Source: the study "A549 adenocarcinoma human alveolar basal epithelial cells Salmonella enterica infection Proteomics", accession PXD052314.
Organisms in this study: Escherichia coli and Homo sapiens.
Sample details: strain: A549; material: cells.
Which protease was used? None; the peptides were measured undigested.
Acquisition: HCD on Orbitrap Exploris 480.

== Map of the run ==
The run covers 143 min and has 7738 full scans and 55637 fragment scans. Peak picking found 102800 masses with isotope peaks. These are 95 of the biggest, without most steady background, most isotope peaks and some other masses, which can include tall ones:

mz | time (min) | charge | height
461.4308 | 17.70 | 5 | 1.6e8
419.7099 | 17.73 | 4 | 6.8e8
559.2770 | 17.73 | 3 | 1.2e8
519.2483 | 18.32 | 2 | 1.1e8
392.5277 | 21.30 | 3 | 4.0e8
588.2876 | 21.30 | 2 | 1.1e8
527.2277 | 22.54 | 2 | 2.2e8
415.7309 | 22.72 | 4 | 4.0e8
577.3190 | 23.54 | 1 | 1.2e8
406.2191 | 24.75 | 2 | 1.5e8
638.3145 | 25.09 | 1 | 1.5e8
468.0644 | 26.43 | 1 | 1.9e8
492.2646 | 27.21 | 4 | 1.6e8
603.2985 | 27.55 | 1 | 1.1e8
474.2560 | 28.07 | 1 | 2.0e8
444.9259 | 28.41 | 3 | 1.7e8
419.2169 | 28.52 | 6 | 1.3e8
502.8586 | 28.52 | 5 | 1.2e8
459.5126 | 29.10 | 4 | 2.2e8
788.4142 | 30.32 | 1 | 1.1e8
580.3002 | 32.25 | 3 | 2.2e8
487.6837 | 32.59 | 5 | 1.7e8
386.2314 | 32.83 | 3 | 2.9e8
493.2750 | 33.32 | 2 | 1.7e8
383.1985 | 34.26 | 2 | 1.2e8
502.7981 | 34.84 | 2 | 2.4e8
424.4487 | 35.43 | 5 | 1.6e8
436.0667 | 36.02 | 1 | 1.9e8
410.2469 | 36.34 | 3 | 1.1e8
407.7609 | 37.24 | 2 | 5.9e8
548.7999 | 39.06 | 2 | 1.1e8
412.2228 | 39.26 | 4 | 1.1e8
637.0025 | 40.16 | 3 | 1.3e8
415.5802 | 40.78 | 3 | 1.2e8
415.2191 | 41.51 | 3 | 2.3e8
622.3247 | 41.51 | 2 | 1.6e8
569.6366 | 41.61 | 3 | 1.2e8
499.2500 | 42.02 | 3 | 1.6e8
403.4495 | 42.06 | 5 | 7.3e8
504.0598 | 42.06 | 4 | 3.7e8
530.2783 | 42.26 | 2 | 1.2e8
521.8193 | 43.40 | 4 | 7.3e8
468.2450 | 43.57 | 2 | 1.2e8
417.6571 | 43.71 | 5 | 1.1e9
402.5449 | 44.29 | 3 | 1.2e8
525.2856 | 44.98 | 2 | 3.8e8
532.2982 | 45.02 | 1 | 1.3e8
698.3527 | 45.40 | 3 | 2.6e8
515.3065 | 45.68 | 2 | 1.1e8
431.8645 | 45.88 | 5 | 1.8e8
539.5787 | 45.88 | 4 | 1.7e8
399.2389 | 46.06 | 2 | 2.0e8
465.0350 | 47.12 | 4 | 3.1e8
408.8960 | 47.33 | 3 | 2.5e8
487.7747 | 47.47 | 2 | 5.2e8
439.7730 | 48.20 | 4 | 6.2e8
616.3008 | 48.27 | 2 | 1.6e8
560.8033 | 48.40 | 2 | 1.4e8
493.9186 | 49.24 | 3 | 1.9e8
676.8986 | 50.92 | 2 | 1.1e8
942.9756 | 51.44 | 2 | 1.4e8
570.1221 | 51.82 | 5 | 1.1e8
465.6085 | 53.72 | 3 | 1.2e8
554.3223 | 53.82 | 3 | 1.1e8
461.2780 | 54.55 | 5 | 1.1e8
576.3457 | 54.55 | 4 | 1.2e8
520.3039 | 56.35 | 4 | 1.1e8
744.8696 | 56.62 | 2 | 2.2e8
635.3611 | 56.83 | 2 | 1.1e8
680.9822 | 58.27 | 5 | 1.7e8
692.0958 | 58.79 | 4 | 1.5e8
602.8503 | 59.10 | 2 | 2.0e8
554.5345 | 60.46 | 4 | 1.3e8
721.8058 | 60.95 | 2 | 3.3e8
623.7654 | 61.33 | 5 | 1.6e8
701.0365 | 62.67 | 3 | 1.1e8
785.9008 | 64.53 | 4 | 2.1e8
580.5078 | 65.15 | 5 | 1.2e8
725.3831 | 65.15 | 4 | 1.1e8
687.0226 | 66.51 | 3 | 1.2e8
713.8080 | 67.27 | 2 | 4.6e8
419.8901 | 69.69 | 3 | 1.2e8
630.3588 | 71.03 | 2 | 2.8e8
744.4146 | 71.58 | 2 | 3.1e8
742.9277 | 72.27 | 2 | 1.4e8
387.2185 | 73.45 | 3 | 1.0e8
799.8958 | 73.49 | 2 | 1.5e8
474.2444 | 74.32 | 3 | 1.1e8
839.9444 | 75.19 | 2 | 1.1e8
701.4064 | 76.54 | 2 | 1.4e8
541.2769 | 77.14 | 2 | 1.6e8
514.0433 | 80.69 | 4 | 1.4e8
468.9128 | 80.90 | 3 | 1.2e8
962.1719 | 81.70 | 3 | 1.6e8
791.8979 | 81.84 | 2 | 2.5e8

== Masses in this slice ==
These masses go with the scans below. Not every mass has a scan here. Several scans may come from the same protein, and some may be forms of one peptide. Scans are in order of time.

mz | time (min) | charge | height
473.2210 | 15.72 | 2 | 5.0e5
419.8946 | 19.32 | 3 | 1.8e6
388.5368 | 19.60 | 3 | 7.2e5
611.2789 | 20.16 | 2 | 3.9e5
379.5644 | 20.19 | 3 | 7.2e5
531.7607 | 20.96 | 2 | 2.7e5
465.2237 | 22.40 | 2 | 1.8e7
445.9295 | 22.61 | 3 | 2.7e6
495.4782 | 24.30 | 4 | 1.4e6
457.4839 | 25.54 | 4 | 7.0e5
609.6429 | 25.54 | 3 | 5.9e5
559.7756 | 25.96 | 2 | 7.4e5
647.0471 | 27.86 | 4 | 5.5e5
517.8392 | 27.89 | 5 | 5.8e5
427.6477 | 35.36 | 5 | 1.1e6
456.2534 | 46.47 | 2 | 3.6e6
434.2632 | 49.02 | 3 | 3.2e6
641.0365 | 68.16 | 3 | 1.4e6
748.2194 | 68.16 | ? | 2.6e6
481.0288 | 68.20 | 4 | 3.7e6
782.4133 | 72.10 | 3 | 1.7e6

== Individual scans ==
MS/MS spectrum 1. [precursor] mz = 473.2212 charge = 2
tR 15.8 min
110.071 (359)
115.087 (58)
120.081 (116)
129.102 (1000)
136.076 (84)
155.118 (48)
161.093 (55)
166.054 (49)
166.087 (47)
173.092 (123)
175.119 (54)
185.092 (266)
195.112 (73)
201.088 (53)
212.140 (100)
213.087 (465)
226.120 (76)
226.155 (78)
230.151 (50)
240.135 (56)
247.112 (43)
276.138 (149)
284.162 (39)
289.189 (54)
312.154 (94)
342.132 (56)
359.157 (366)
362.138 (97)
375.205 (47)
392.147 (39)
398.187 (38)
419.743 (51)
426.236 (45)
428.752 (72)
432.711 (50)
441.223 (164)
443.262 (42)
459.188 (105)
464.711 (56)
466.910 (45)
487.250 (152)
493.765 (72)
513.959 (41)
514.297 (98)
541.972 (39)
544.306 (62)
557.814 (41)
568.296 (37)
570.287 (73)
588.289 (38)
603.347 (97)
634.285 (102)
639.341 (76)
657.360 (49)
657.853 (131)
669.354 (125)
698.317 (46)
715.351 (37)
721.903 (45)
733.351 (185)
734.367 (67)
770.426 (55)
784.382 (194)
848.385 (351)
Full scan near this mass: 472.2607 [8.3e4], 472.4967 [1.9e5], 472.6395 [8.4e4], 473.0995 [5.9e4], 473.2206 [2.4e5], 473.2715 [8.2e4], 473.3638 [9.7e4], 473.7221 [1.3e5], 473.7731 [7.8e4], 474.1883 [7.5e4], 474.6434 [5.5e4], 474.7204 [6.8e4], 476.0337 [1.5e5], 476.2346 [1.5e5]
Ions assigned: a2 (185.092), b2 (213.087), a3 (284.162), b3 (312.154), y3-NH3 (342.132), y3 (359.157), internal DVM(+15.99) (362.138), internal VM(+15.99)K (375.205), b7-NH3 2+ (398.187), prec-CH4SO 2+ (441.223), b4 (459.188), prec-NH3 2+ (464.711), y4 (487.250), y5-CH4SO (570.287), y5 (634.285), y6-CH4SO (669.354), y6-H2O (715.351), y6 (733.351), y7-CH4SO (784.382), y7 (848.385)
Rank 1: PDVM(+15.99)KPQD
Confidence: confident
Next best: none in contention
Source protein: Elongin-B (ELOB, Q15370)

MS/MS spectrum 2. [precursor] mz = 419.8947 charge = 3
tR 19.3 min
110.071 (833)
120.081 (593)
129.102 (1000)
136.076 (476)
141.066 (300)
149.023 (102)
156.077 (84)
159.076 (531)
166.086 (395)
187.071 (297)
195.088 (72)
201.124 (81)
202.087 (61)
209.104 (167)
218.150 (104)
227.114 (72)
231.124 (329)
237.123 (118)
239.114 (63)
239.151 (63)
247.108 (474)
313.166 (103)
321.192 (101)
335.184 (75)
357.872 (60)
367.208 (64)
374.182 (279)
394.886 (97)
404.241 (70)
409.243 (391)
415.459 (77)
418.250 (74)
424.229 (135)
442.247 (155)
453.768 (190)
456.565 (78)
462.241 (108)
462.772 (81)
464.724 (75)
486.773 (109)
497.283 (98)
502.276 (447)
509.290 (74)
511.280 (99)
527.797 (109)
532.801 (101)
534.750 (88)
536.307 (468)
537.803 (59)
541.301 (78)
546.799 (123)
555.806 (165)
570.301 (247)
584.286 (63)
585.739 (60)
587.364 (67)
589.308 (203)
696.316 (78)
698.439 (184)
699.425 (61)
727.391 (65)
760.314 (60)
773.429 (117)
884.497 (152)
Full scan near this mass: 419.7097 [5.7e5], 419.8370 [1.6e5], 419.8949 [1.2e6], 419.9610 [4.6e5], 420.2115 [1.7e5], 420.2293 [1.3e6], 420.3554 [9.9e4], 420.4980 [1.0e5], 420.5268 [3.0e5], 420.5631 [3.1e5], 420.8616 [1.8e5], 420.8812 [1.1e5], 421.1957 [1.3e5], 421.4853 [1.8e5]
Ions assigned: imm. H (110.071), imm. F (120.081), a2 (159.076), y1 (166.086), b2 (187.071), internal HA (209.104), y2 (237.123), b6 2+ (335.184), y9 3+ (357.872), y3 (374.182), b4-H2O (424.229), y8 2+ (486.773), y4 (502.276), b9 2+ (511.280), y9-NH3 2+ (527.797), y9 2+ (536.307), b10 2+ (546.799), b5 (570.301), y5 (589.308), b8 (884.497)
Rank 1: GEVRQVSKHAF
Confidence: confident
Next best: none in contention
Source protein: Ubiquitin carboxyl-terminal hydrolase 5 (USP5, P45974)

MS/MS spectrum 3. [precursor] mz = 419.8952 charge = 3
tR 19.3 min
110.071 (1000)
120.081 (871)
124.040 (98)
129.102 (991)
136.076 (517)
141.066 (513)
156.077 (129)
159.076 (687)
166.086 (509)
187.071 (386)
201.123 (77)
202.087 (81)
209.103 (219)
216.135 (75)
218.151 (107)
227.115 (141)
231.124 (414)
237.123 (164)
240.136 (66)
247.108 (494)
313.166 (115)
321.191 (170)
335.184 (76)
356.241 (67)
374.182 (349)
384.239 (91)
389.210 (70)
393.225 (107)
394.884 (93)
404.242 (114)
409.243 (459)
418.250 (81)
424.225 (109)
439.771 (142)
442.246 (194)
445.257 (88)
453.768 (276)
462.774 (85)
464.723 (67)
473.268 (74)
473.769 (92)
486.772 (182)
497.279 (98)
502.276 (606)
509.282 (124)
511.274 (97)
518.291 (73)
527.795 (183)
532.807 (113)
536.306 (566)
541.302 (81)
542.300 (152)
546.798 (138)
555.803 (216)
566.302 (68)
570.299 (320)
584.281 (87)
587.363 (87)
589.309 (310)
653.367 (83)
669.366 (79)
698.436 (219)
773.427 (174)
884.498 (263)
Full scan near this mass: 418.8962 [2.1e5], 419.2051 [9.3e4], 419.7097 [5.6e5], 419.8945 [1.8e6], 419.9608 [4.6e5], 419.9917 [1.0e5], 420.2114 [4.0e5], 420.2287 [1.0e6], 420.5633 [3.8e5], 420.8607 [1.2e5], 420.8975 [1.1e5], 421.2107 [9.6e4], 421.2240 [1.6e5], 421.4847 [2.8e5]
The same precursor as scan 2 and at about the same time. Recurring here: scan 2's b10 2+, y1, y2, y3, y4, y5, y8 2+ and y9 2+.
Ions assigned: imm. H (110.071), imm. F (120.081), a2 (159.076), y1 (166.086), b2 (187.071), internal HA (209.103), internal SK (216.135), y2 (237.123), b6 2+ (335.184), y3 (374.182), b4-H2O (424.225), y8 2+ (486.772), y4 (502.276), b9 2+ (511.274), y9-NH3 2+ (527.795), y9 2+ (536.306), a5 (542.300), b10 2+ (546.798), b5 (570.299), y5 (589.309), b6 (669.366), b8 (884.498)
Rank 1: GEVRQVSKHAF
Confidence: confident
Next best: none in contention
Source protein: Ubiquitin carboxyl-terminal hydrolase 5 (USP5, P45974)

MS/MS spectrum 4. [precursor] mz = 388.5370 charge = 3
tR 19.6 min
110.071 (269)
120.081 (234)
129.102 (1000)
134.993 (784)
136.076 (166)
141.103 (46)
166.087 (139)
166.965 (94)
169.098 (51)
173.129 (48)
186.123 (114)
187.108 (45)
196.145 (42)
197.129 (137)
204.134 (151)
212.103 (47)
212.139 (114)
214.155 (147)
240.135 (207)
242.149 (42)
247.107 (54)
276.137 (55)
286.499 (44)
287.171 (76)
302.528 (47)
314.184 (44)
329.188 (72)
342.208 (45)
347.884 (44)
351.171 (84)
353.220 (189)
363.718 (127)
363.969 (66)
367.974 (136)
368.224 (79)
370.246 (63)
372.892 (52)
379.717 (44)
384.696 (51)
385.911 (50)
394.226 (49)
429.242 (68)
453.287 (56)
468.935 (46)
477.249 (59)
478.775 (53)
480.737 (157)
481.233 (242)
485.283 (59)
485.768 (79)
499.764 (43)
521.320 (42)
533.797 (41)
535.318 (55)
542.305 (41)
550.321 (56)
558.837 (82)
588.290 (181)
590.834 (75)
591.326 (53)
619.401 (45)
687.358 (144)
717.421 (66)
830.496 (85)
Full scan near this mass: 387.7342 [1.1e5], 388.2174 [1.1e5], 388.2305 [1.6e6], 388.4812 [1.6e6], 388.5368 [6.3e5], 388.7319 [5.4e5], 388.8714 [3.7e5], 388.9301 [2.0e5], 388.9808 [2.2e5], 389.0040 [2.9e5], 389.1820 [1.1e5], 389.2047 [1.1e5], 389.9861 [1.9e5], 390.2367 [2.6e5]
Ions assigned: imm. H (110.071), imm. F (120.081), imm. Y (136.076), y1 (166.087), b2-NH3 (169.098), b2 (186.123), b3 (314.184), b4 (477.249), y7-H2O 2+ (480.737), y7-NH3 2+ (481.233), b8 2+ (499.764), y4 (588.290), y5 (687.358)
Rank 1: GKQYVERHF
Confidence: confident
Next best: none in contention
Source protein: Ubiquitin carboxyl-terminal hydrolase 5 (USP5, P45974)

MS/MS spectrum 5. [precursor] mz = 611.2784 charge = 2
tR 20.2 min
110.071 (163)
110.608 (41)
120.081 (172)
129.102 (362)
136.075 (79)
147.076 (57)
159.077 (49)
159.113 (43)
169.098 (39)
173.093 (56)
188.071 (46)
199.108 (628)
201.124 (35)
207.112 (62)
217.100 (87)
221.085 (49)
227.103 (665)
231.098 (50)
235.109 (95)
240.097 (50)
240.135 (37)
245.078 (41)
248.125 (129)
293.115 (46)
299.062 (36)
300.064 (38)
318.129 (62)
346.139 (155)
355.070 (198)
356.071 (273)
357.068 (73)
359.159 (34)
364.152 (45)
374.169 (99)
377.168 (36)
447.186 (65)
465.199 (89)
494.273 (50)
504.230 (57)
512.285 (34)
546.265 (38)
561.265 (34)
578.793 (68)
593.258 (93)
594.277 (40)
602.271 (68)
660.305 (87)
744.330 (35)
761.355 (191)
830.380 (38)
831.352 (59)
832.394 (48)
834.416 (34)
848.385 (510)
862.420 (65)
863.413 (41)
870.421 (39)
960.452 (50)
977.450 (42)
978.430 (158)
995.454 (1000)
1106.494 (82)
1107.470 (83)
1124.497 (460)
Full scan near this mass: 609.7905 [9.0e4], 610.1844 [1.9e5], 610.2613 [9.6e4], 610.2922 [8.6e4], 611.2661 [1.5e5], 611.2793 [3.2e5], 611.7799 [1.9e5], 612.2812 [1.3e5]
Ions assigned: imm. F (120.081), a2 (199.108), internal FS-CO (207.112), b2 (227.103), internal FS (235.109), y2-NH3 (245.078), internal EFS-H2O (346.139), internal EFS (364.152), b3 (374.169), internal EFST (465.199), y4 (546.265), prec-H2O 2+ (602.271), y5 (660.305), y6-NH3 (744.330), y6 (761.355), y7-H2O (830.380), y7-NH3 (831.352), b7 (832.394), y7 (848.385), b8 (960.452), y8-H2O (977.450), y8-NH3 (978.430), y8 (995.454), y9-H2O (1106.494), y9-NH3 (1107.470), y9 (1124.497)
Rank 1: PEFSTNRQQD
Confidence: confident
Next best: none in contention
Source protein: Ubiquitin carboxyl-terminal hydrolase 5 (USP5, P45974)

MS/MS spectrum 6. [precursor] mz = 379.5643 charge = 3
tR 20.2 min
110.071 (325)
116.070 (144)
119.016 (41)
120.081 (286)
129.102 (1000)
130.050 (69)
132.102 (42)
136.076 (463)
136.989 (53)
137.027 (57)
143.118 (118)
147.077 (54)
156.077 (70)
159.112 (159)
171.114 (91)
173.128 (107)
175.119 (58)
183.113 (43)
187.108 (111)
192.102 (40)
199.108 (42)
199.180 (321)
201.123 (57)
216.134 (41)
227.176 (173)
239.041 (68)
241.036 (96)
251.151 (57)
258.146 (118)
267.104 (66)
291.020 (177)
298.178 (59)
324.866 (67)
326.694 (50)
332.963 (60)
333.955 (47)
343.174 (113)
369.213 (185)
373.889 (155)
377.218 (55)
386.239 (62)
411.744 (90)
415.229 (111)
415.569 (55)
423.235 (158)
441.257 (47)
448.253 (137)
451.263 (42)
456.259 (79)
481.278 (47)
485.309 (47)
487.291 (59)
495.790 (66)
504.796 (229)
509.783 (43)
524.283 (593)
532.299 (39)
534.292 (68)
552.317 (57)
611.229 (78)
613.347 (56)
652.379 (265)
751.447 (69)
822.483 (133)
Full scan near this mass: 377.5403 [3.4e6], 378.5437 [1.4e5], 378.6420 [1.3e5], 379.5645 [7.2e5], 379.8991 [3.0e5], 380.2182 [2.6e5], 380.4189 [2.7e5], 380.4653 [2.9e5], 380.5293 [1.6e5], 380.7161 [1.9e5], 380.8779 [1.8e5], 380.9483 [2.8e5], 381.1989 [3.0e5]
Ions assigned: imm. F (120.081), b2-NH3 (199.108), b2 (216.134), internal SVA (258.146), b3-NH3 (298.178), y5 2+ (326.694), b4-NH3 (369.213), prec-NH3 3+ (373.889), b4 (386.239), y7 2+ (411.744), y3 (423.235), b5 (485.309), y9-H2O 2+ (495.790), y9 2+ (504.796), y4 (524.283), y5 (652.379), y6 (751.447), y7 (822.483)
Rank 1: KSVAVKTTRF
Confidence: confident
Next best: none in contention
Source protein: Ubiquitin carboxyl-terminal hydrolase 5 (USP5, P45974)

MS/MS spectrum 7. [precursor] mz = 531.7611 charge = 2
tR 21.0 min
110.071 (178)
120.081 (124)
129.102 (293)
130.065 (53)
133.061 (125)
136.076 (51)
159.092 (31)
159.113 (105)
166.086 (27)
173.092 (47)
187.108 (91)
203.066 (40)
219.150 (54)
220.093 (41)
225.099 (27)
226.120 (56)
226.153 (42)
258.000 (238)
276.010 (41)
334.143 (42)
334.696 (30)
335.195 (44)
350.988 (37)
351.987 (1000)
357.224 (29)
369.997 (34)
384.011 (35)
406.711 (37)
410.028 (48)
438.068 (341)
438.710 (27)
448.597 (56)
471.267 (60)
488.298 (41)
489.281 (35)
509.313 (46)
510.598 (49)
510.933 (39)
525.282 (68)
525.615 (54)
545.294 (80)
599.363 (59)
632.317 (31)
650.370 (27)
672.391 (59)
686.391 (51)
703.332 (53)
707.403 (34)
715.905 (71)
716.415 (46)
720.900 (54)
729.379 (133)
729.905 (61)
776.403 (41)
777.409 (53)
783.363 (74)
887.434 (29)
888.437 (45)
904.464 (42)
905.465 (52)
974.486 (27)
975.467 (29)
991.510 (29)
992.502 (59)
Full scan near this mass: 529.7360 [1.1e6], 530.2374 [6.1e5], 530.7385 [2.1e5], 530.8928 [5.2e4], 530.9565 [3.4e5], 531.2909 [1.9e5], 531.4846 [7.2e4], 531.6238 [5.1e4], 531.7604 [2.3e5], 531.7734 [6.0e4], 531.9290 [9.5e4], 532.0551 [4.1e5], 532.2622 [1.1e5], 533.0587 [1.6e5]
Ions assigned: a2 (159.113), b2 (187.108), y2-H2O (203.066), b3 (334.143), y8-CH4SO 2+ (406.711), y8 2+ (438.710), y5 (545.294), y6 (632.317), y7 (729.379)
Rank 1: SVM(+15.99)PSPKVSD
Confidence: probable
Next best: none in contention
Source protein: Tubulin beta-2A chain (TUBB2A, Q13885) (or a close relative)

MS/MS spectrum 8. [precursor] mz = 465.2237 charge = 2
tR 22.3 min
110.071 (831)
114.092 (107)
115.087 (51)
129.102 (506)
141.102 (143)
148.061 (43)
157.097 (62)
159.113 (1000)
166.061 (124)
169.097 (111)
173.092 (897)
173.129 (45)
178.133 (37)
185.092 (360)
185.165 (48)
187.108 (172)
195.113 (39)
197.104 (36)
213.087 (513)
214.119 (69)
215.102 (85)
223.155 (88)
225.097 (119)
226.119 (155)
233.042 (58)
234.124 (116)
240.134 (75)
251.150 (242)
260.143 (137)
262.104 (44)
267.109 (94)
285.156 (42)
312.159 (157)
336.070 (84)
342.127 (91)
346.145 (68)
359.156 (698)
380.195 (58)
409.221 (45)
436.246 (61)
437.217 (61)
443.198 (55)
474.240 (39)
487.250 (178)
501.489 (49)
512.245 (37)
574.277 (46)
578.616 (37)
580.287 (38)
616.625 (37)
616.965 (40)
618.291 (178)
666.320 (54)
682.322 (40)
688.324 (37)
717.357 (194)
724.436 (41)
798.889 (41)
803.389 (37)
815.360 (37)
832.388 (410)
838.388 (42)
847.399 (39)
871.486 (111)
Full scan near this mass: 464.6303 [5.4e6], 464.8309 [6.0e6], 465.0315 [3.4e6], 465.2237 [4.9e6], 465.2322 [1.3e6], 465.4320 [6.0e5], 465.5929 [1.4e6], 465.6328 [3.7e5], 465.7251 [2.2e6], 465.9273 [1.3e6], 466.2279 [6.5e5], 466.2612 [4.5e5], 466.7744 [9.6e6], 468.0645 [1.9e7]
Against scan 1, this peptide measures about 16.00 Da lighter. The peaks in common include scan 1's b2, b3, y3 and y4. Shifted by that mass: scan 1's b4 to 443.198, y5 to 618.291, y6 to 717.357, y7 to 832.388.
Ions assigned: a2 (185.092), b2 (213.087), y2 (262.104), b3 (312.159), y3-NH3 (342.127), internal DVM (346.145), y3 (359.156), b4 (443.198), internal DVMK (474.240), y4 (487.250), y5 (618.291), y6 (717.357), y7-NH3 (815.360), y7 (832.388)
Rank 1: PDVMKPQD
Confidence: confident
Next best: none in contention
Source protein: Elongin-B (ELOB, Q15370)

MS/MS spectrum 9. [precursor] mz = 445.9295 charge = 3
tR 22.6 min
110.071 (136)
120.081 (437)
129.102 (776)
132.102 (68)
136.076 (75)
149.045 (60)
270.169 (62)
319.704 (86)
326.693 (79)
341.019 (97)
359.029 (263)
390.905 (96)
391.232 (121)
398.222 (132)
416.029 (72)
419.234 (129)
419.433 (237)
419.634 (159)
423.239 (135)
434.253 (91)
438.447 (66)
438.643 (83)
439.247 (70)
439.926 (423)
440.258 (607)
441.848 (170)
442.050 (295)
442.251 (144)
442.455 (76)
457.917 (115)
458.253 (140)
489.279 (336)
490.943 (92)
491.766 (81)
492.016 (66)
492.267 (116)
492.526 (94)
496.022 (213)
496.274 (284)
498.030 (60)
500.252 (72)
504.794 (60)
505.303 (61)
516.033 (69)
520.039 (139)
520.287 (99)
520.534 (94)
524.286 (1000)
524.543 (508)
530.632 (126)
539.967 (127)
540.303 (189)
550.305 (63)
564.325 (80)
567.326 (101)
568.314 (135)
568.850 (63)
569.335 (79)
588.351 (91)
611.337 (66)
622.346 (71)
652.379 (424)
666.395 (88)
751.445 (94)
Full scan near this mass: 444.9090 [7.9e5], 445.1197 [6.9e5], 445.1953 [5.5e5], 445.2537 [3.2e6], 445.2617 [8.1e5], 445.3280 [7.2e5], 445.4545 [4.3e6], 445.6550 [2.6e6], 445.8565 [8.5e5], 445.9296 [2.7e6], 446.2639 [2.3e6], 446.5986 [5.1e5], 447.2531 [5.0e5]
Relative to scan 6, this peptide measures about 199.10 Da heavier. Recurring here: that scan's y3, y4, y5, y5 2+, y6 and y9 2+.
Ions assigned: imm. F (120.081), y5 2+ (326.693), y3 (423.239), prec-H2O 3+ (439.926), prec-NH3 3+ (440.258), y9-NH3 2+ (496.274), y9 2+ (504.794), y4 (524.286), b6-H2O (567.326), b6-NH3 (568.314), y10 2+ (568.850), y5 (652.379), b7-H2O (666.395), y6 (751.445)
Rank 1: QAKSVAVKTTRF
Confidence: confident
Next best: none in contention
Source protein: Ubiquitin carboxyl-terminal hydrolase 5 (USP5, P45974)

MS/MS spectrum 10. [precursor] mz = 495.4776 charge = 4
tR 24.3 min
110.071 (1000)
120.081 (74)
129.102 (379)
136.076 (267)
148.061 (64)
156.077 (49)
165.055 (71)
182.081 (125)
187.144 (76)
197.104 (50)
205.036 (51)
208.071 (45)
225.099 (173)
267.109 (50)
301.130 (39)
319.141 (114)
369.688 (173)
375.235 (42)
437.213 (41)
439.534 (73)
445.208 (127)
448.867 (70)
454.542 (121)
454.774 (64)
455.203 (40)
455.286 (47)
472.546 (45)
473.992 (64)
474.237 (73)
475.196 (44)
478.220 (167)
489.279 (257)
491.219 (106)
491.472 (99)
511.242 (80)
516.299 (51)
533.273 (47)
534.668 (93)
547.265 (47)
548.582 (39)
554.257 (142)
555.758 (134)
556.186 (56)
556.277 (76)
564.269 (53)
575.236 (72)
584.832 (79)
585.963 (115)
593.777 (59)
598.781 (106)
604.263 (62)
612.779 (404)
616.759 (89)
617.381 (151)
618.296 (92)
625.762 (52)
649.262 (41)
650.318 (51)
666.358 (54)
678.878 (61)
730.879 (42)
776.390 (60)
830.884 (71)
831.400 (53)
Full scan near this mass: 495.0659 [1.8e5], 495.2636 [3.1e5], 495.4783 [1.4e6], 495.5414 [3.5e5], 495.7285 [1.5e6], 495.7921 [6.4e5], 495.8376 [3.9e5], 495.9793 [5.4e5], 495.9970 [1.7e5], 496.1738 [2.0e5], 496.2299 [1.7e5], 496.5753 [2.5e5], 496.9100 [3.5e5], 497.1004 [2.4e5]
Ions assigned: imm. H (110.071), imm. F (120.081), imm. Y (136.076), y1 (182.081), internal EH (267.109), y2-H2O (301.130), y2 (319.141), b5 2+ (369.688), internal HAVE (437.213), b12 3+ (454.542), b13 3+ (478.220), prec-NH3 4+ (491.219), prec-NH3 4+ 13C (491.472), b14 3+ (511.242), b15 3+ (554.257), b10 2+ (555.758), b11-NH3 2+ (604.263), b11 2+ (612.779), b15 2+ (830.884)
Rank 1: RRYFDGSGGNNHAVEHY
Confidence: confident
Next best: none in contention
Source protein: Ubiquitin carboxyl-terminal hydrolase 5 (USP5, P45974)

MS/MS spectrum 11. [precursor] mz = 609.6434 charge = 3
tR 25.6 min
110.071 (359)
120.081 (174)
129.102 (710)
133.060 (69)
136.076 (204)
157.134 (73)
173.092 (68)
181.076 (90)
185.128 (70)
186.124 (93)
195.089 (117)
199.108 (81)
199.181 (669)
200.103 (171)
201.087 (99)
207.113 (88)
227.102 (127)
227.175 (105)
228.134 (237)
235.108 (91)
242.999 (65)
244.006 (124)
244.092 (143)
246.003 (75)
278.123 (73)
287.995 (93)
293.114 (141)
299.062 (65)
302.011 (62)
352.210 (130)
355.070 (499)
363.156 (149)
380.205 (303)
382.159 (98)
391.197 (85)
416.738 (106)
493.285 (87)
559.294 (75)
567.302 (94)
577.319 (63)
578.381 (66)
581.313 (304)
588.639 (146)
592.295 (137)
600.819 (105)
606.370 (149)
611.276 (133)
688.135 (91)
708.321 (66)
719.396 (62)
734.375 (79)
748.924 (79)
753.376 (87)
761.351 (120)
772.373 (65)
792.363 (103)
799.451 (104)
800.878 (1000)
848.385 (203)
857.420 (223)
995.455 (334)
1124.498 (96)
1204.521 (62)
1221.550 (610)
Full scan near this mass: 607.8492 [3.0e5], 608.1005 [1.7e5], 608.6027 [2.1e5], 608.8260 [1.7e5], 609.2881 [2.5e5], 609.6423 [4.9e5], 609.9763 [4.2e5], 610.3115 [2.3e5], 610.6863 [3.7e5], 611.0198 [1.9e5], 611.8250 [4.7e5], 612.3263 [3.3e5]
Relative to scan 5, this peptide measures about 605.37 Da heavier. Recurring here: scan 5's y6, y7, y8 and y9.
Ions assigned: imm. H (110.071), imm. F (120.081), internal GK (186.124), internal GH (195.089), internal PE-CO (199.108), a2 (199.181), internal FS-CO (207.113), internal PE (227.102), b2 (227.175), internal FS (235.108), y2-H2O (244.092), internal GKGH (380.205), b8 2+ (416.738), a6 (578.381), b6 (606.370), y10 2+ (611.276), y12 2+ (708.321), y6 (761.351), y13 2+ (772.373), y14-NH3 2+ (792.363), y14 2+ (800.878), y7 (848.385), y15 2+ (857.420), y8 (995.455), y9 (1124.498), y10-NH3 (1204.521), y10 (1221.550)
Rank 1: LIGKGHPEFSTNRQQD
Confidence: confident
Next best: none in contention
Source protein: Ubiquitin carboxyl-terminal hydrolase 5 (USP5, P45974)

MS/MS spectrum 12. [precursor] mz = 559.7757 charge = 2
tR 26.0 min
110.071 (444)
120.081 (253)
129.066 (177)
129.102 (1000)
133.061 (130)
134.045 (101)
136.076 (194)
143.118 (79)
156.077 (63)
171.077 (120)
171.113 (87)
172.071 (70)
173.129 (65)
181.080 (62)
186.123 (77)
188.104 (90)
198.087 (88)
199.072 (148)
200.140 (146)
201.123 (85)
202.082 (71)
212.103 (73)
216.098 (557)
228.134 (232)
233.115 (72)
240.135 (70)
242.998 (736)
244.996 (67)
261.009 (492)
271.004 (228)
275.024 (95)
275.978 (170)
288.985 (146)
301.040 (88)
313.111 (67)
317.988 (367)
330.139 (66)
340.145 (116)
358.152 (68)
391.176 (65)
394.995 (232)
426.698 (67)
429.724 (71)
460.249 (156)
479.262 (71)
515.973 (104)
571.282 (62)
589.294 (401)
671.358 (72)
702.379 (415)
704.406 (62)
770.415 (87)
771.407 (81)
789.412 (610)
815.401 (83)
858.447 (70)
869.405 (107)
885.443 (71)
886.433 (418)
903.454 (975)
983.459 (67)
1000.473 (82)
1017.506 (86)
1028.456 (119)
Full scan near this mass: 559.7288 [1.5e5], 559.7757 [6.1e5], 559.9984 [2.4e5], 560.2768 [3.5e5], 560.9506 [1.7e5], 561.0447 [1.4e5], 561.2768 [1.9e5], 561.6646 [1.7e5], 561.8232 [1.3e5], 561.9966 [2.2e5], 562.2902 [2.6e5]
Ions assigned: y1 (134.045), a2 (188.104), b2-H2O (198.087), b2-NH3 (199.072), b2 (216.098), y2 (233.115), b3-NH3 (313.111), b3 (330.139), y4 (460.249), y5-H2O (571.282), y5 (589.294), y6 (702.379), y7-H2O (771.407), y7 (789.412), b7 (815.401), a8 (858.447), b8-NH3 (869.405), y8-H2O (885.443), b8 (886.433), y8 (903.454), y9-NH3 (1000.473), y9 (1017.506)
Rank 1: TNNSLERAVD
Confidence: confident
Next best: none in contention
Source protein: Ubiquitin carboxyl-terminal hydrolase 5 (USP5, P45974)

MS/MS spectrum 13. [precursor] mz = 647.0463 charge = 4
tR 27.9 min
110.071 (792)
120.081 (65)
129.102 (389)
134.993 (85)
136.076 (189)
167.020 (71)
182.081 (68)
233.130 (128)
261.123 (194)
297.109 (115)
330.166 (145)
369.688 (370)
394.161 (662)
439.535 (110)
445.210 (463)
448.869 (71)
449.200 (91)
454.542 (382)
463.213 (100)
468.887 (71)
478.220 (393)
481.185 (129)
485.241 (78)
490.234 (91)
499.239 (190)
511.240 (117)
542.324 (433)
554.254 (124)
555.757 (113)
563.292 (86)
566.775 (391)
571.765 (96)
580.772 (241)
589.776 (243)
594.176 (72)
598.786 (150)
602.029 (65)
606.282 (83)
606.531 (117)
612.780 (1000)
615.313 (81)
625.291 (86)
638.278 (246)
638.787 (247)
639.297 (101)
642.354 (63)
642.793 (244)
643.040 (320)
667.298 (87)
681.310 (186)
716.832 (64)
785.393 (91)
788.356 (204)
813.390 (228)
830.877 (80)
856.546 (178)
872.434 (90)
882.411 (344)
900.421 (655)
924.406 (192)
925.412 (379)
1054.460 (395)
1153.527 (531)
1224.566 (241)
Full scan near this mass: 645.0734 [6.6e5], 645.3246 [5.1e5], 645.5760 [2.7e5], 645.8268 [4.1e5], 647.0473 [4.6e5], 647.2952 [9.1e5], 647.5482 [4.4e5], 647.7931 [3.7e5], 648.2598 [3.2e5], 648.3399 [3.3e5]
Relative to scan 10, this peptide measures about 606.27 Da heavier. Shared peaks include scan 10's b10 2+, b11 2+, b12 3+, b13 3+, b14 3+, b15 2+, b15 3+ and y1. Moved by the same mass: that scan's y2 to 925.412 (y7 here).
Ions assigned: imm. H (110.071), imm. F (120.081), imm. Y (136.076), y1 (182.081), b5 2+ (369.688), b12 3+ (454.542), y7 2+ (463.213), b13 3+ (478.220), b14 3+ (511.240), b15 3+ (554.254), b10 2+ (555.757), b11 2+ (612.780), y5 (625.291), prec-NH3 4+ (642.793), prec-NH3 4+ 13C (643.040), b12 2+ (681.310), b13 2+ (716.832), y6 (788.356), b15 2+ (830.877), b7 (882.411), y17 2+ (924.406), y7 (925.412), y8 (1054.460), y9 (1153.527), b11 (1224.566)
Rank 1: RRYFDGSGGNNHAVEHYRETGY
Confidence: confident
Next best: none in contention
Source protein: Ubiquitin carboxyl-terminal hydrolase 5 (USP5, P45974)

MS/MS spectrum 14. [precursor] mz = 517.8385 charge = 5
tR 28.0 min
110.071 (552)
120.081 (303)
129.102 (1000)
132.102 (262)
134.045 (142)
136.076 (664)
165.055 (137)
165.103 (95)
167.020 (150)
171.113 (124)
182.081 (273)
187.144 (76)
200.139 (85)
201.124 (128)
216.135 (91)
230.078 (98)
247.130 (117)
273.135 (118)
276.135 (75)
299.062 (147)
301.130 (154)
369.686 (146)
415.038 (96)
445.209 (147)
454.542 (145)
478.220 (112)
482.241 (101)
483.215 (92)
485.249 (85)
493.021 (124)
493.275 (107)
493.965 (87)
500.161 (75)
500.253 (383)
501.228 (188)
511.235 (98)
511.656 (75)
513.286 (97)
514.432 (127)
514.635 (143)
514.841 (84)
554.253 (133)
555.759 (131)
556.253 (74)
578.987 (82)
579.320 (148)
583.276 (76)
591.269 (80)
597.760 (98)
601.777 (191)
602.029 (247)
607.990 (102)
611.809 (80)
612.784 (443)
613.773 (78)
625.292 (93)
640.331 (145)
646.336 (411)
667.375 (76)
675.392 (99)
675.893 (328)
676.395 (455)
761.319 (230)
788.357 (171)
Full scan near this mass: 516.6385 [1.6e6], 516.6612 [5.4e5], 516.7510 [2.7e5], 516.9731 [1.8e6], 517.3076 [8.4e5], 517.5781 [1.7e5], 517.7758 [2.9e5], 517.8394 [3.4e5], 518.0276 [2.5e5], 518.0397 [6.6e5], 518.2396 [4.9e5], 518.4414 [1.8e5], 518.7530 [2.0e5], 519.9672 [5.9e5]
The same neutral mass as scan 13, at another charge and at about the same time. Recurring here: scan 13's b11 2+, b12 3+, b13 3+, b14 3+, b15 3+, y1, y5 and y6.
Ions assigned: imm. H (110.071), imm. F (120.081), imm. Y (136.076), y1 (182.081), b5 2+ (369.686), b12 3+ (454.542), b13 3+ (478.220), b14 3+ (511.235), prec-NH3 5+ (514.432), prec-NH3 5+ 13C (514.635), b15 3+ (554.253), b10 2+ (555.759), b11 2+ (612.784), y5 (625.292), y6 (788.357)
Rank 1: RRYFDGSGGNNHAVEHYRETGY
Confidence: probable
Next best: none in contention
Source protein: Ubiquitin carboxyl-terminal hydrolase 5 (USP5, P45974)

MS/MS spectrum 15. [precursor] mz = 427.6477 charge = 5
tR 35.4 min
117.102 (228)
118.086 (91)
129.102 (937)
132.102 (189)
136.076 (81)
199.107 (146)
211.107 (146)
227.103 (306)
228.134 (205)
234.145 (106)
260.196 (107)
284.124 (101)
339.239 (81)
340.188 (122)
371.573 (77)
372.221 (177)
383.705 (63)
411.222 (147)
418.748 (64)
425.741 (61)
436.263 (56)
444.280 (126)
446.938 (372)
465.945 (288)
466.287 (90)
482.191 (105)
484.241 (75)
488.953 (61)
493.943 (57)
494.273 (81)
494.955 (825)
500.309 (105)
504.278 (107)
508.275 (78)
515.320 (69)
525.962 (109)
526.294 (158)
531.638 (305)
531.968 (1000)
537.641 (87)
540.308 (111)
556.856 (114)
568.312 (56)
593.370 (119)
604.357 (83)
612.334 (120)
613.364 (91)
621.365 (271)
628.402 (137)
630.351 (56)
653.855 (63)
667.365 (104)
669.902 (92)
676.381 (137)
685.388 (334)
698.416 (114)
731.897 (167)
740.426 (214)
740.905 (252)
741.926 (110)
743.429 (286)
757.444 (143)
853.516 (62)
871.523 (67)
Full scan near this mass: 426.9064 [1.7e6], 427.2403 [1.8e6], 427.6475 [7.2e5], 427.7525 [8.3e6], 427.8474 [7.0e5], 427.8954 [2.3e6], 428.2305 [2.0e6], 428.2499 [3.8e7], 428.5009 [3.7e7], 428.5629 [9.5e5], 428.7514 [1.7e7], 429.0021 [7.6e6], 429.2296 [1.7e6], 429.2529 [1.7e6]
Ions assigned: none
Rank 1: no confident match

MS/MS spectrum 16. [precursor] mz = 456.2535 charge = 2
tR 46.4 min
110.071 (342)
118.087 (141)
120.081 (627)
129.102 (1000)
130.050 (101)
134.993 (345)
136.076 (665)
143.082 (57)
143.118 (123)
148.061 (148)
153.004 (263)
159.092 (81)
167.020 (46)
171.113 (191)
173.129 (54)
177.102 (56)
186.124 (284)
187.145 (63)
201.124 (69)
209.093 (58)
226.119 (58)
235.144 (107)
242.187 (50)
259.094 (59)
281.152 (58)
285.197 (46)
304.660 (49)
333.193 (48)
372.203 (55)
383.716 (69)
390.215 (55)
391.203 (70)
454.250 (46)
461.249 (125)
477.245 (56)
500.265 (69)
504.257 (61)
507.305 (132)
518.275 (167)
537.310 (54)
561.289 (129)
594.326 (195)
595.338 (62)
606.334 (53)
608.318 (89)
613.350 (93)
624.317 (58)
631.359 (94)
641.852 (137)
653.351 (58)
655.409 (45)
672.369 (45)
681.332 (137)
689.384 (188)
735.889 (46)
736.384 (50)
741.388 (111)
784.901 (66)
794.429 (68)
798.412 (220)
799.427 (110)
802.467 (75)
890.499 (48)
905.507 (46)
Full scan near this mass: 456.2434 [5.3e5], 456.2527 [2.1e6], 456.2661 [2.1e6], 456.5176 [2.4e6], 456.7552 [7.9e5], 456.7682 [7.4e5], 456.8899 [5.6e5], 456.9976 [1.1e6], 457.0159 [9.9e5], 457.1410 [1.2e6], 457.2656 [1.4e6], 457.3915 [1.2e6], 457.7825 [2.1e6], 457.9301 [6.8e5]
Ions assigned: y1 (118.087), imm. F (120.081), imm. Y (136.076), a2 (143.118), b2 (171.113), y2 (281.152), internal FGK (333.193), internal GFGK (390.215), y7-NH3 2+ (391.203), internal FGKQ (461.249), internal GKQY (477.245), y4 (537.310), y5 (594.326), b6-H2O (613.350), b6 (631.359), y6 (741.388), b7 (794.429), y7 (798.412)
Rank 1: LGFGKQYV
Confidence: confident
Next best: none in contention
Source protein: Ubiquitin carboxyl-terminal hydrolase 5 (USP5, P45974)
Probable co-eluting peptide: NKLDHVVTIIKGKVEE (4+, m/z 456.27): y1 (148.061), y5 (561.289), b5 (608.318), y6 (689.384), y7 (802.467)

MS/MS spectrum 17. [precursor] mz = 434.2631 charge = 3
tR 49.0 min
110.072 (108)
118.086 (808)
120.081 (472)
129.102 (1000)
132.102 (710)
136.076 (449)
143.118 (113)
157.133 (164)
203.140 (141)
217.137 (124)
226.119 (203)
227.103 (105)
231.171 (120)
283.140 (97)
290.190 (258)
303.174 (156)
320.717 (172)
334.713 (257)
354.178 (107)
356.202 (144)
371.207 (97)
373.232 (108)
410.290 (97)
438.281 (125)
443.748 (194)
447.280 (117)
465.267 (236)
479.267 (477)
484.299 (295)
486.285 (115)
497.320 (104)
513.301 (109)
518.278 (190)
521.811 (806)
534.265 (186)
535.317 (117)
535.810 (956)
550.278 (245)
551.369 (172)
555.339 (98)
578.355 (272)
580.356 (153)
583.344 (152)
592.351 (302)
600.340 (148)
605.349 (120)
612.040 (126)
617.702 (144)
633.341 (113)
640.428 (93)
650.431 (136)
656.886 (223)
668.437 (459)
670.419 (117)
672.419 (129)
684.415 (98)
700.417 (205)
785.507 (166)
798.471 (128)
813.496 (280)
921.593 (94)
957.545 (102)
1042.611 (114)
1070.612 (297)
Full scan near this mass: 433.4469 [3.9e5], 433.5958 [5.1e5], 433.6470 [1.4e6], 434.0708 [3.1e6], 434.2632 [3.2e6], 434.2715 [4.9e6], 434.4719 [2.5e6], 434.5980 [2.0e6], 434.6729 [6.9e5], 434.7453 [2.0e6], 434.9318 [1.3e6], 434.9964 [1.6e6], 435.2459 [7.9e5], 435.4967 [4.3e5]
Ions assigned: y1 (118.086), imm. Y (136.076), y2 (231.171), b4-NH3 (354.178), b4 (371.207), internal PRAI (438.281), b8 2+ (443.748), b9 2+ (479.267), b5 (534.265), b10 2+ (535.810), internal PRAIL (551.369), y10-NH3 2+ (578.355), b11-H2O 2+ (583.344), b11 2+ (592.351), b6 (633.341), y6 (668.437), a10 (1042.611), b10 (1070.612)
Rank 1: AGNKYVPRAILV
Confidence: confident
Next best: none in contention
Source protein: Tubulin beta-2A chain (TUBB2A, Q13885)

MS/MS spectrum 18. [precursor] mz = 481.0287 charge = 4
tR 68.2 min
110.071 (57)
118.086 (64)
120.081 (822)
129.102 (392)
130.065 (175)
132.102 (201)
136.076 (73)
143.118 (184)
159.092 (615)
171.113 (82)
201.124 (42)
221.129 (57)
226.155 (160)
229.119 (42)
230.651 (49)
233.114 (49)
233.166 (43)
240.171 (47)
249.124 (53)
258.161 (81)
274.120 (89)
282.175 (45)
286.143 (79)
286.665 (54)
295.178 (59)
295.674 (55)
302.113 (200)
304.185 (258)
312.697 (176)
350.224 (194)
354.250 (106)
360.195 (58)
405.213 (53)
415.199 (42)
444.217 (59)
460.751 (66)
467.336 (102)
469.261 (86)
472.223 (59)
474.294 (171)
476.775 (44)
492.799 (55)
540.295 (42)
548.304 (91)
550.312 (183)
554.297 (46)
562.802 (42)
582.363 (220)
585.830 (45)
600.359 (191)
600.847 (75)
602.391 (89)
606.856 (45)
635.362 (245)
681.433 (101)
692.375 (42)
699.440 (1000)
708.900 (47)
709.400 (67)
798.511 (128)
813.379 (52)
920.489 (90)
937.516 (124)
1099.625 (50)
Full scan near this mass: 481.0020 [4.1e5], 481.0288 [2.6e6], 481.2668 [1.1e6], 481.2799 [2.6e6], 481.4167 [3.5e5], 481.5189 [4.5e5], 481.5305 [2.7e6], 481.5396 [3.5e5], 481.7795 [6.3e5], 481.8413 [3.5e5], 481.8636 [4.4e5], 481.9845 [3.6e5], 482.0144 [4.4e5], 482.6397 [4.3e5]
Ions assigned: y1 (118.086), imm. F (120.081), b2 2+ (129.102), internal GL-CO (143.118), imm. W (159.092), internal GL (171.113), internal LD-CO (201.124), internal FT-CO (221.129), internal PK (226.155), internal LD (229.119), y2 (233.114), b2-NH3 (240.171), internal FT (249.124), internal DW-CO (274.120), internal GLD (286.143), internal DW (302.113), y6 2+ (350.224), internal PKK (354.250), internal LDW (415.199), b8-NH3 2+ (460.751), internal PKKL (467.336), b8 2+ (469.261), internal GLDW (472.223), y4 (474.294), prec-NH3 4+ (476.775), y8 2+ (492.799), y9 2+ (550.312), internal PKKLD (582.363), y5 (602.391), y10 2+ (606.856), y11 2+ (635.362), y6-H2O (681.433), b6-NH3 (692.375), y6 (699.440), y12 2+ (708.900), b6 (709.400), y7 (798.511), b8-NH3 (920.489), b8 (937.516), y9 (1099.625)
Rank 1: KKFTFGLDWVPKKLDV
Confidence: confident
Next best: none in contention
Source protein: Ubiquitin carboxyl-terminal hydrolase 5 (USP5, P45974)

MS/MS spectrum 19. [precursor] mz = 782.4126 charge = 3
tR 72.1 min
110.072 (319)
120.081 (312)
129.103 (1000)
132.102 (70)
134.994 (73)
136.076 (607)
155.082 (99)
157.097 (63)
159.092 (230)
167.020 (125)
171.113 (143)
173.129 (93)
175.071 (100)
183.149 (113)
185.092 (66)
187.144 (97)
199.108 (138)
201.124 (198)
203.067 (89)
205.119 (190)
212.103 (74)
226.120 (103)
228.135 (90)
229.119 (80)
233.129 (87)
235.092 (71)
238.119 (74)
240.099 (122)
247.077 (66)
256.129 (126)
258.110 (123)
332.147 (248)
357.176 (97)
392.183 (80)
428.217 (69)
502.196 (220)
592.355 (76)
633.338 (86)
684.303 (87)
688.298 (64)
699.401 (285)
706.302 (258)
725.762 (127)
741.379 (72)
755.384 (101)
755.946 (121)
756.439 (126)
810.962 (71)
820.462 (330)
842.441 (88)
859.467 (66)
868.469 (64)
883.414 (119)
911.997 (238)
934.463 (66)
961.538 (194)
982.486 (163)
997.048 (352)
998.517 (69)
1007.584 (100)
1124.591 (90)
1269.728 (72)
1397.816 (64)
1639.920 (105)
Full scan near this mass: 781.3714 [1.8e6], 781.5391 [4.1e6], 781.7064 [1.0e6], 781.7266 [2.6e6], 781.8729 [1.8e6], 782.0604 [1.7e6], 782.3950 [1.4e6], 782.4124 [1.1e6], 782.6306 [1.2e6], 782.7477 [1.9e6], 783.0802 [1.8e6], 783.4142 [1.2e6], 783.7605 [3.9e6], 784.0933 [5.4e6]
Ions assigned: imm. Y (136.076), y2 (205.119), internal PGT-H2O (238.119), internal PGT (256.129), internal PGTMD (502.196), b11 2+ (592.355), b6 (633.338), y7-H2O (688.298), b13 2+ (699.401), y7 (706.302), b14 2+ (755.946), b15 2+ (820.462), b8-H2O (868.469), b13 (1397.816), b15 (1639.920)
Rank 1: AGNKYVPRAILVDLEPGTMDSV
Confidence: probable
Next best: none in contention
Source protein: Tubulin beta-2A chain (TUBB2A, Q13885)

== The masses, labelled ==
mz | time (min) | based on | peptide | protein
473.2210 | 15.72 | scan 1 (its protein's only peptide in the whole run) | PDVM(+15.99)KPQD | ELOB (rests on one peptide)
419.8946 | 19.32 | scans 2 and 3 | GEVRQVSKHAF | USP5
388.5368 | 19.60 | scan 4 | GKQYVERHF | USP5
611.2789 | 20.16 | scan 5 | PEFSTNRQQD | USP5
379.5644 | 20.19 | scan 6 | KSVAVKTTRF | USP5
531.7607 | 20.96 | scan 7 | SVM(+15.99)PSPKVSD | TUBB2A (or a close relative)
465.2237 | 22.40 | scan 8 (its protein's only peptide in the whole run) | PDVMKPQD | ELOB (rests on one peptide)
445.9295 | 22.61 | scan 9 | QAKSVAVKTTRF | USP5
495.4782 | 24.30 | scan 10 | RRYFDGSGGNNHAVEHY | USP5
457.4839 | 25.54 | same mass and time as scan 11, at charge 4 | LIGKGHPEFSTNRQQD | USP5
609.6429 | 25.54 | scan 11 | LIGKGHPEFSTNRQQD | USP5
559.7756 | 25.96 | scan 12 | TNNSLERAVD | USP5
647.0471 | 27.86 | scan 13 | RRYFDGSGGNNHAVEHYRETGY | USP5
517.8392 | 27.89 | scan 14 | RRYFDGSGGNNHAVEHYRETGY | USP5
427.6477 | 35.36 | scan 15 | not assigned | -
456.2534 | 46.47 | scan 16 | LGFGKQYV | USP5
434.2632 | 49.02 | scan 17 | AGNKYVPRAILV | TUBB2A
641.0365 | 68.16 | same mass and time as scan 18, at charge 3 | KKFTFGLDWVPKKLDV | USP5
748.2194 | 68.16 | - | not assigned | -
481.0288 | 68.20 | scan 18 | KKFTFGLDWVPKKLDV | USP5
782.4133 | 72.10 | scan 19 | AGNKYVPRAILVDLEPGTMDSV | TUBB2A

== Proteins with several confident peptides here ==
- Scans 2, 3, 4, 5, 6, 9, 10, 11, 12, 13, 14, 16 and 18: 11 peptides of Ubiquitin carboxyl-terminal hydrolase 5 (USP5, P45974). These scans cover residues 51-62, 171-181, 221-242, 420-435, 551-562, 574-589 and 748-757 of its 858 residues.
- Scans 7, 17 and 19: 3 peptides of Tubulin beta-2A chain (TUBB2A, Q13885). These scans cover residues 55-76 and 168-177 of its 445 residues. 1 of the peptides could also come from a close relative.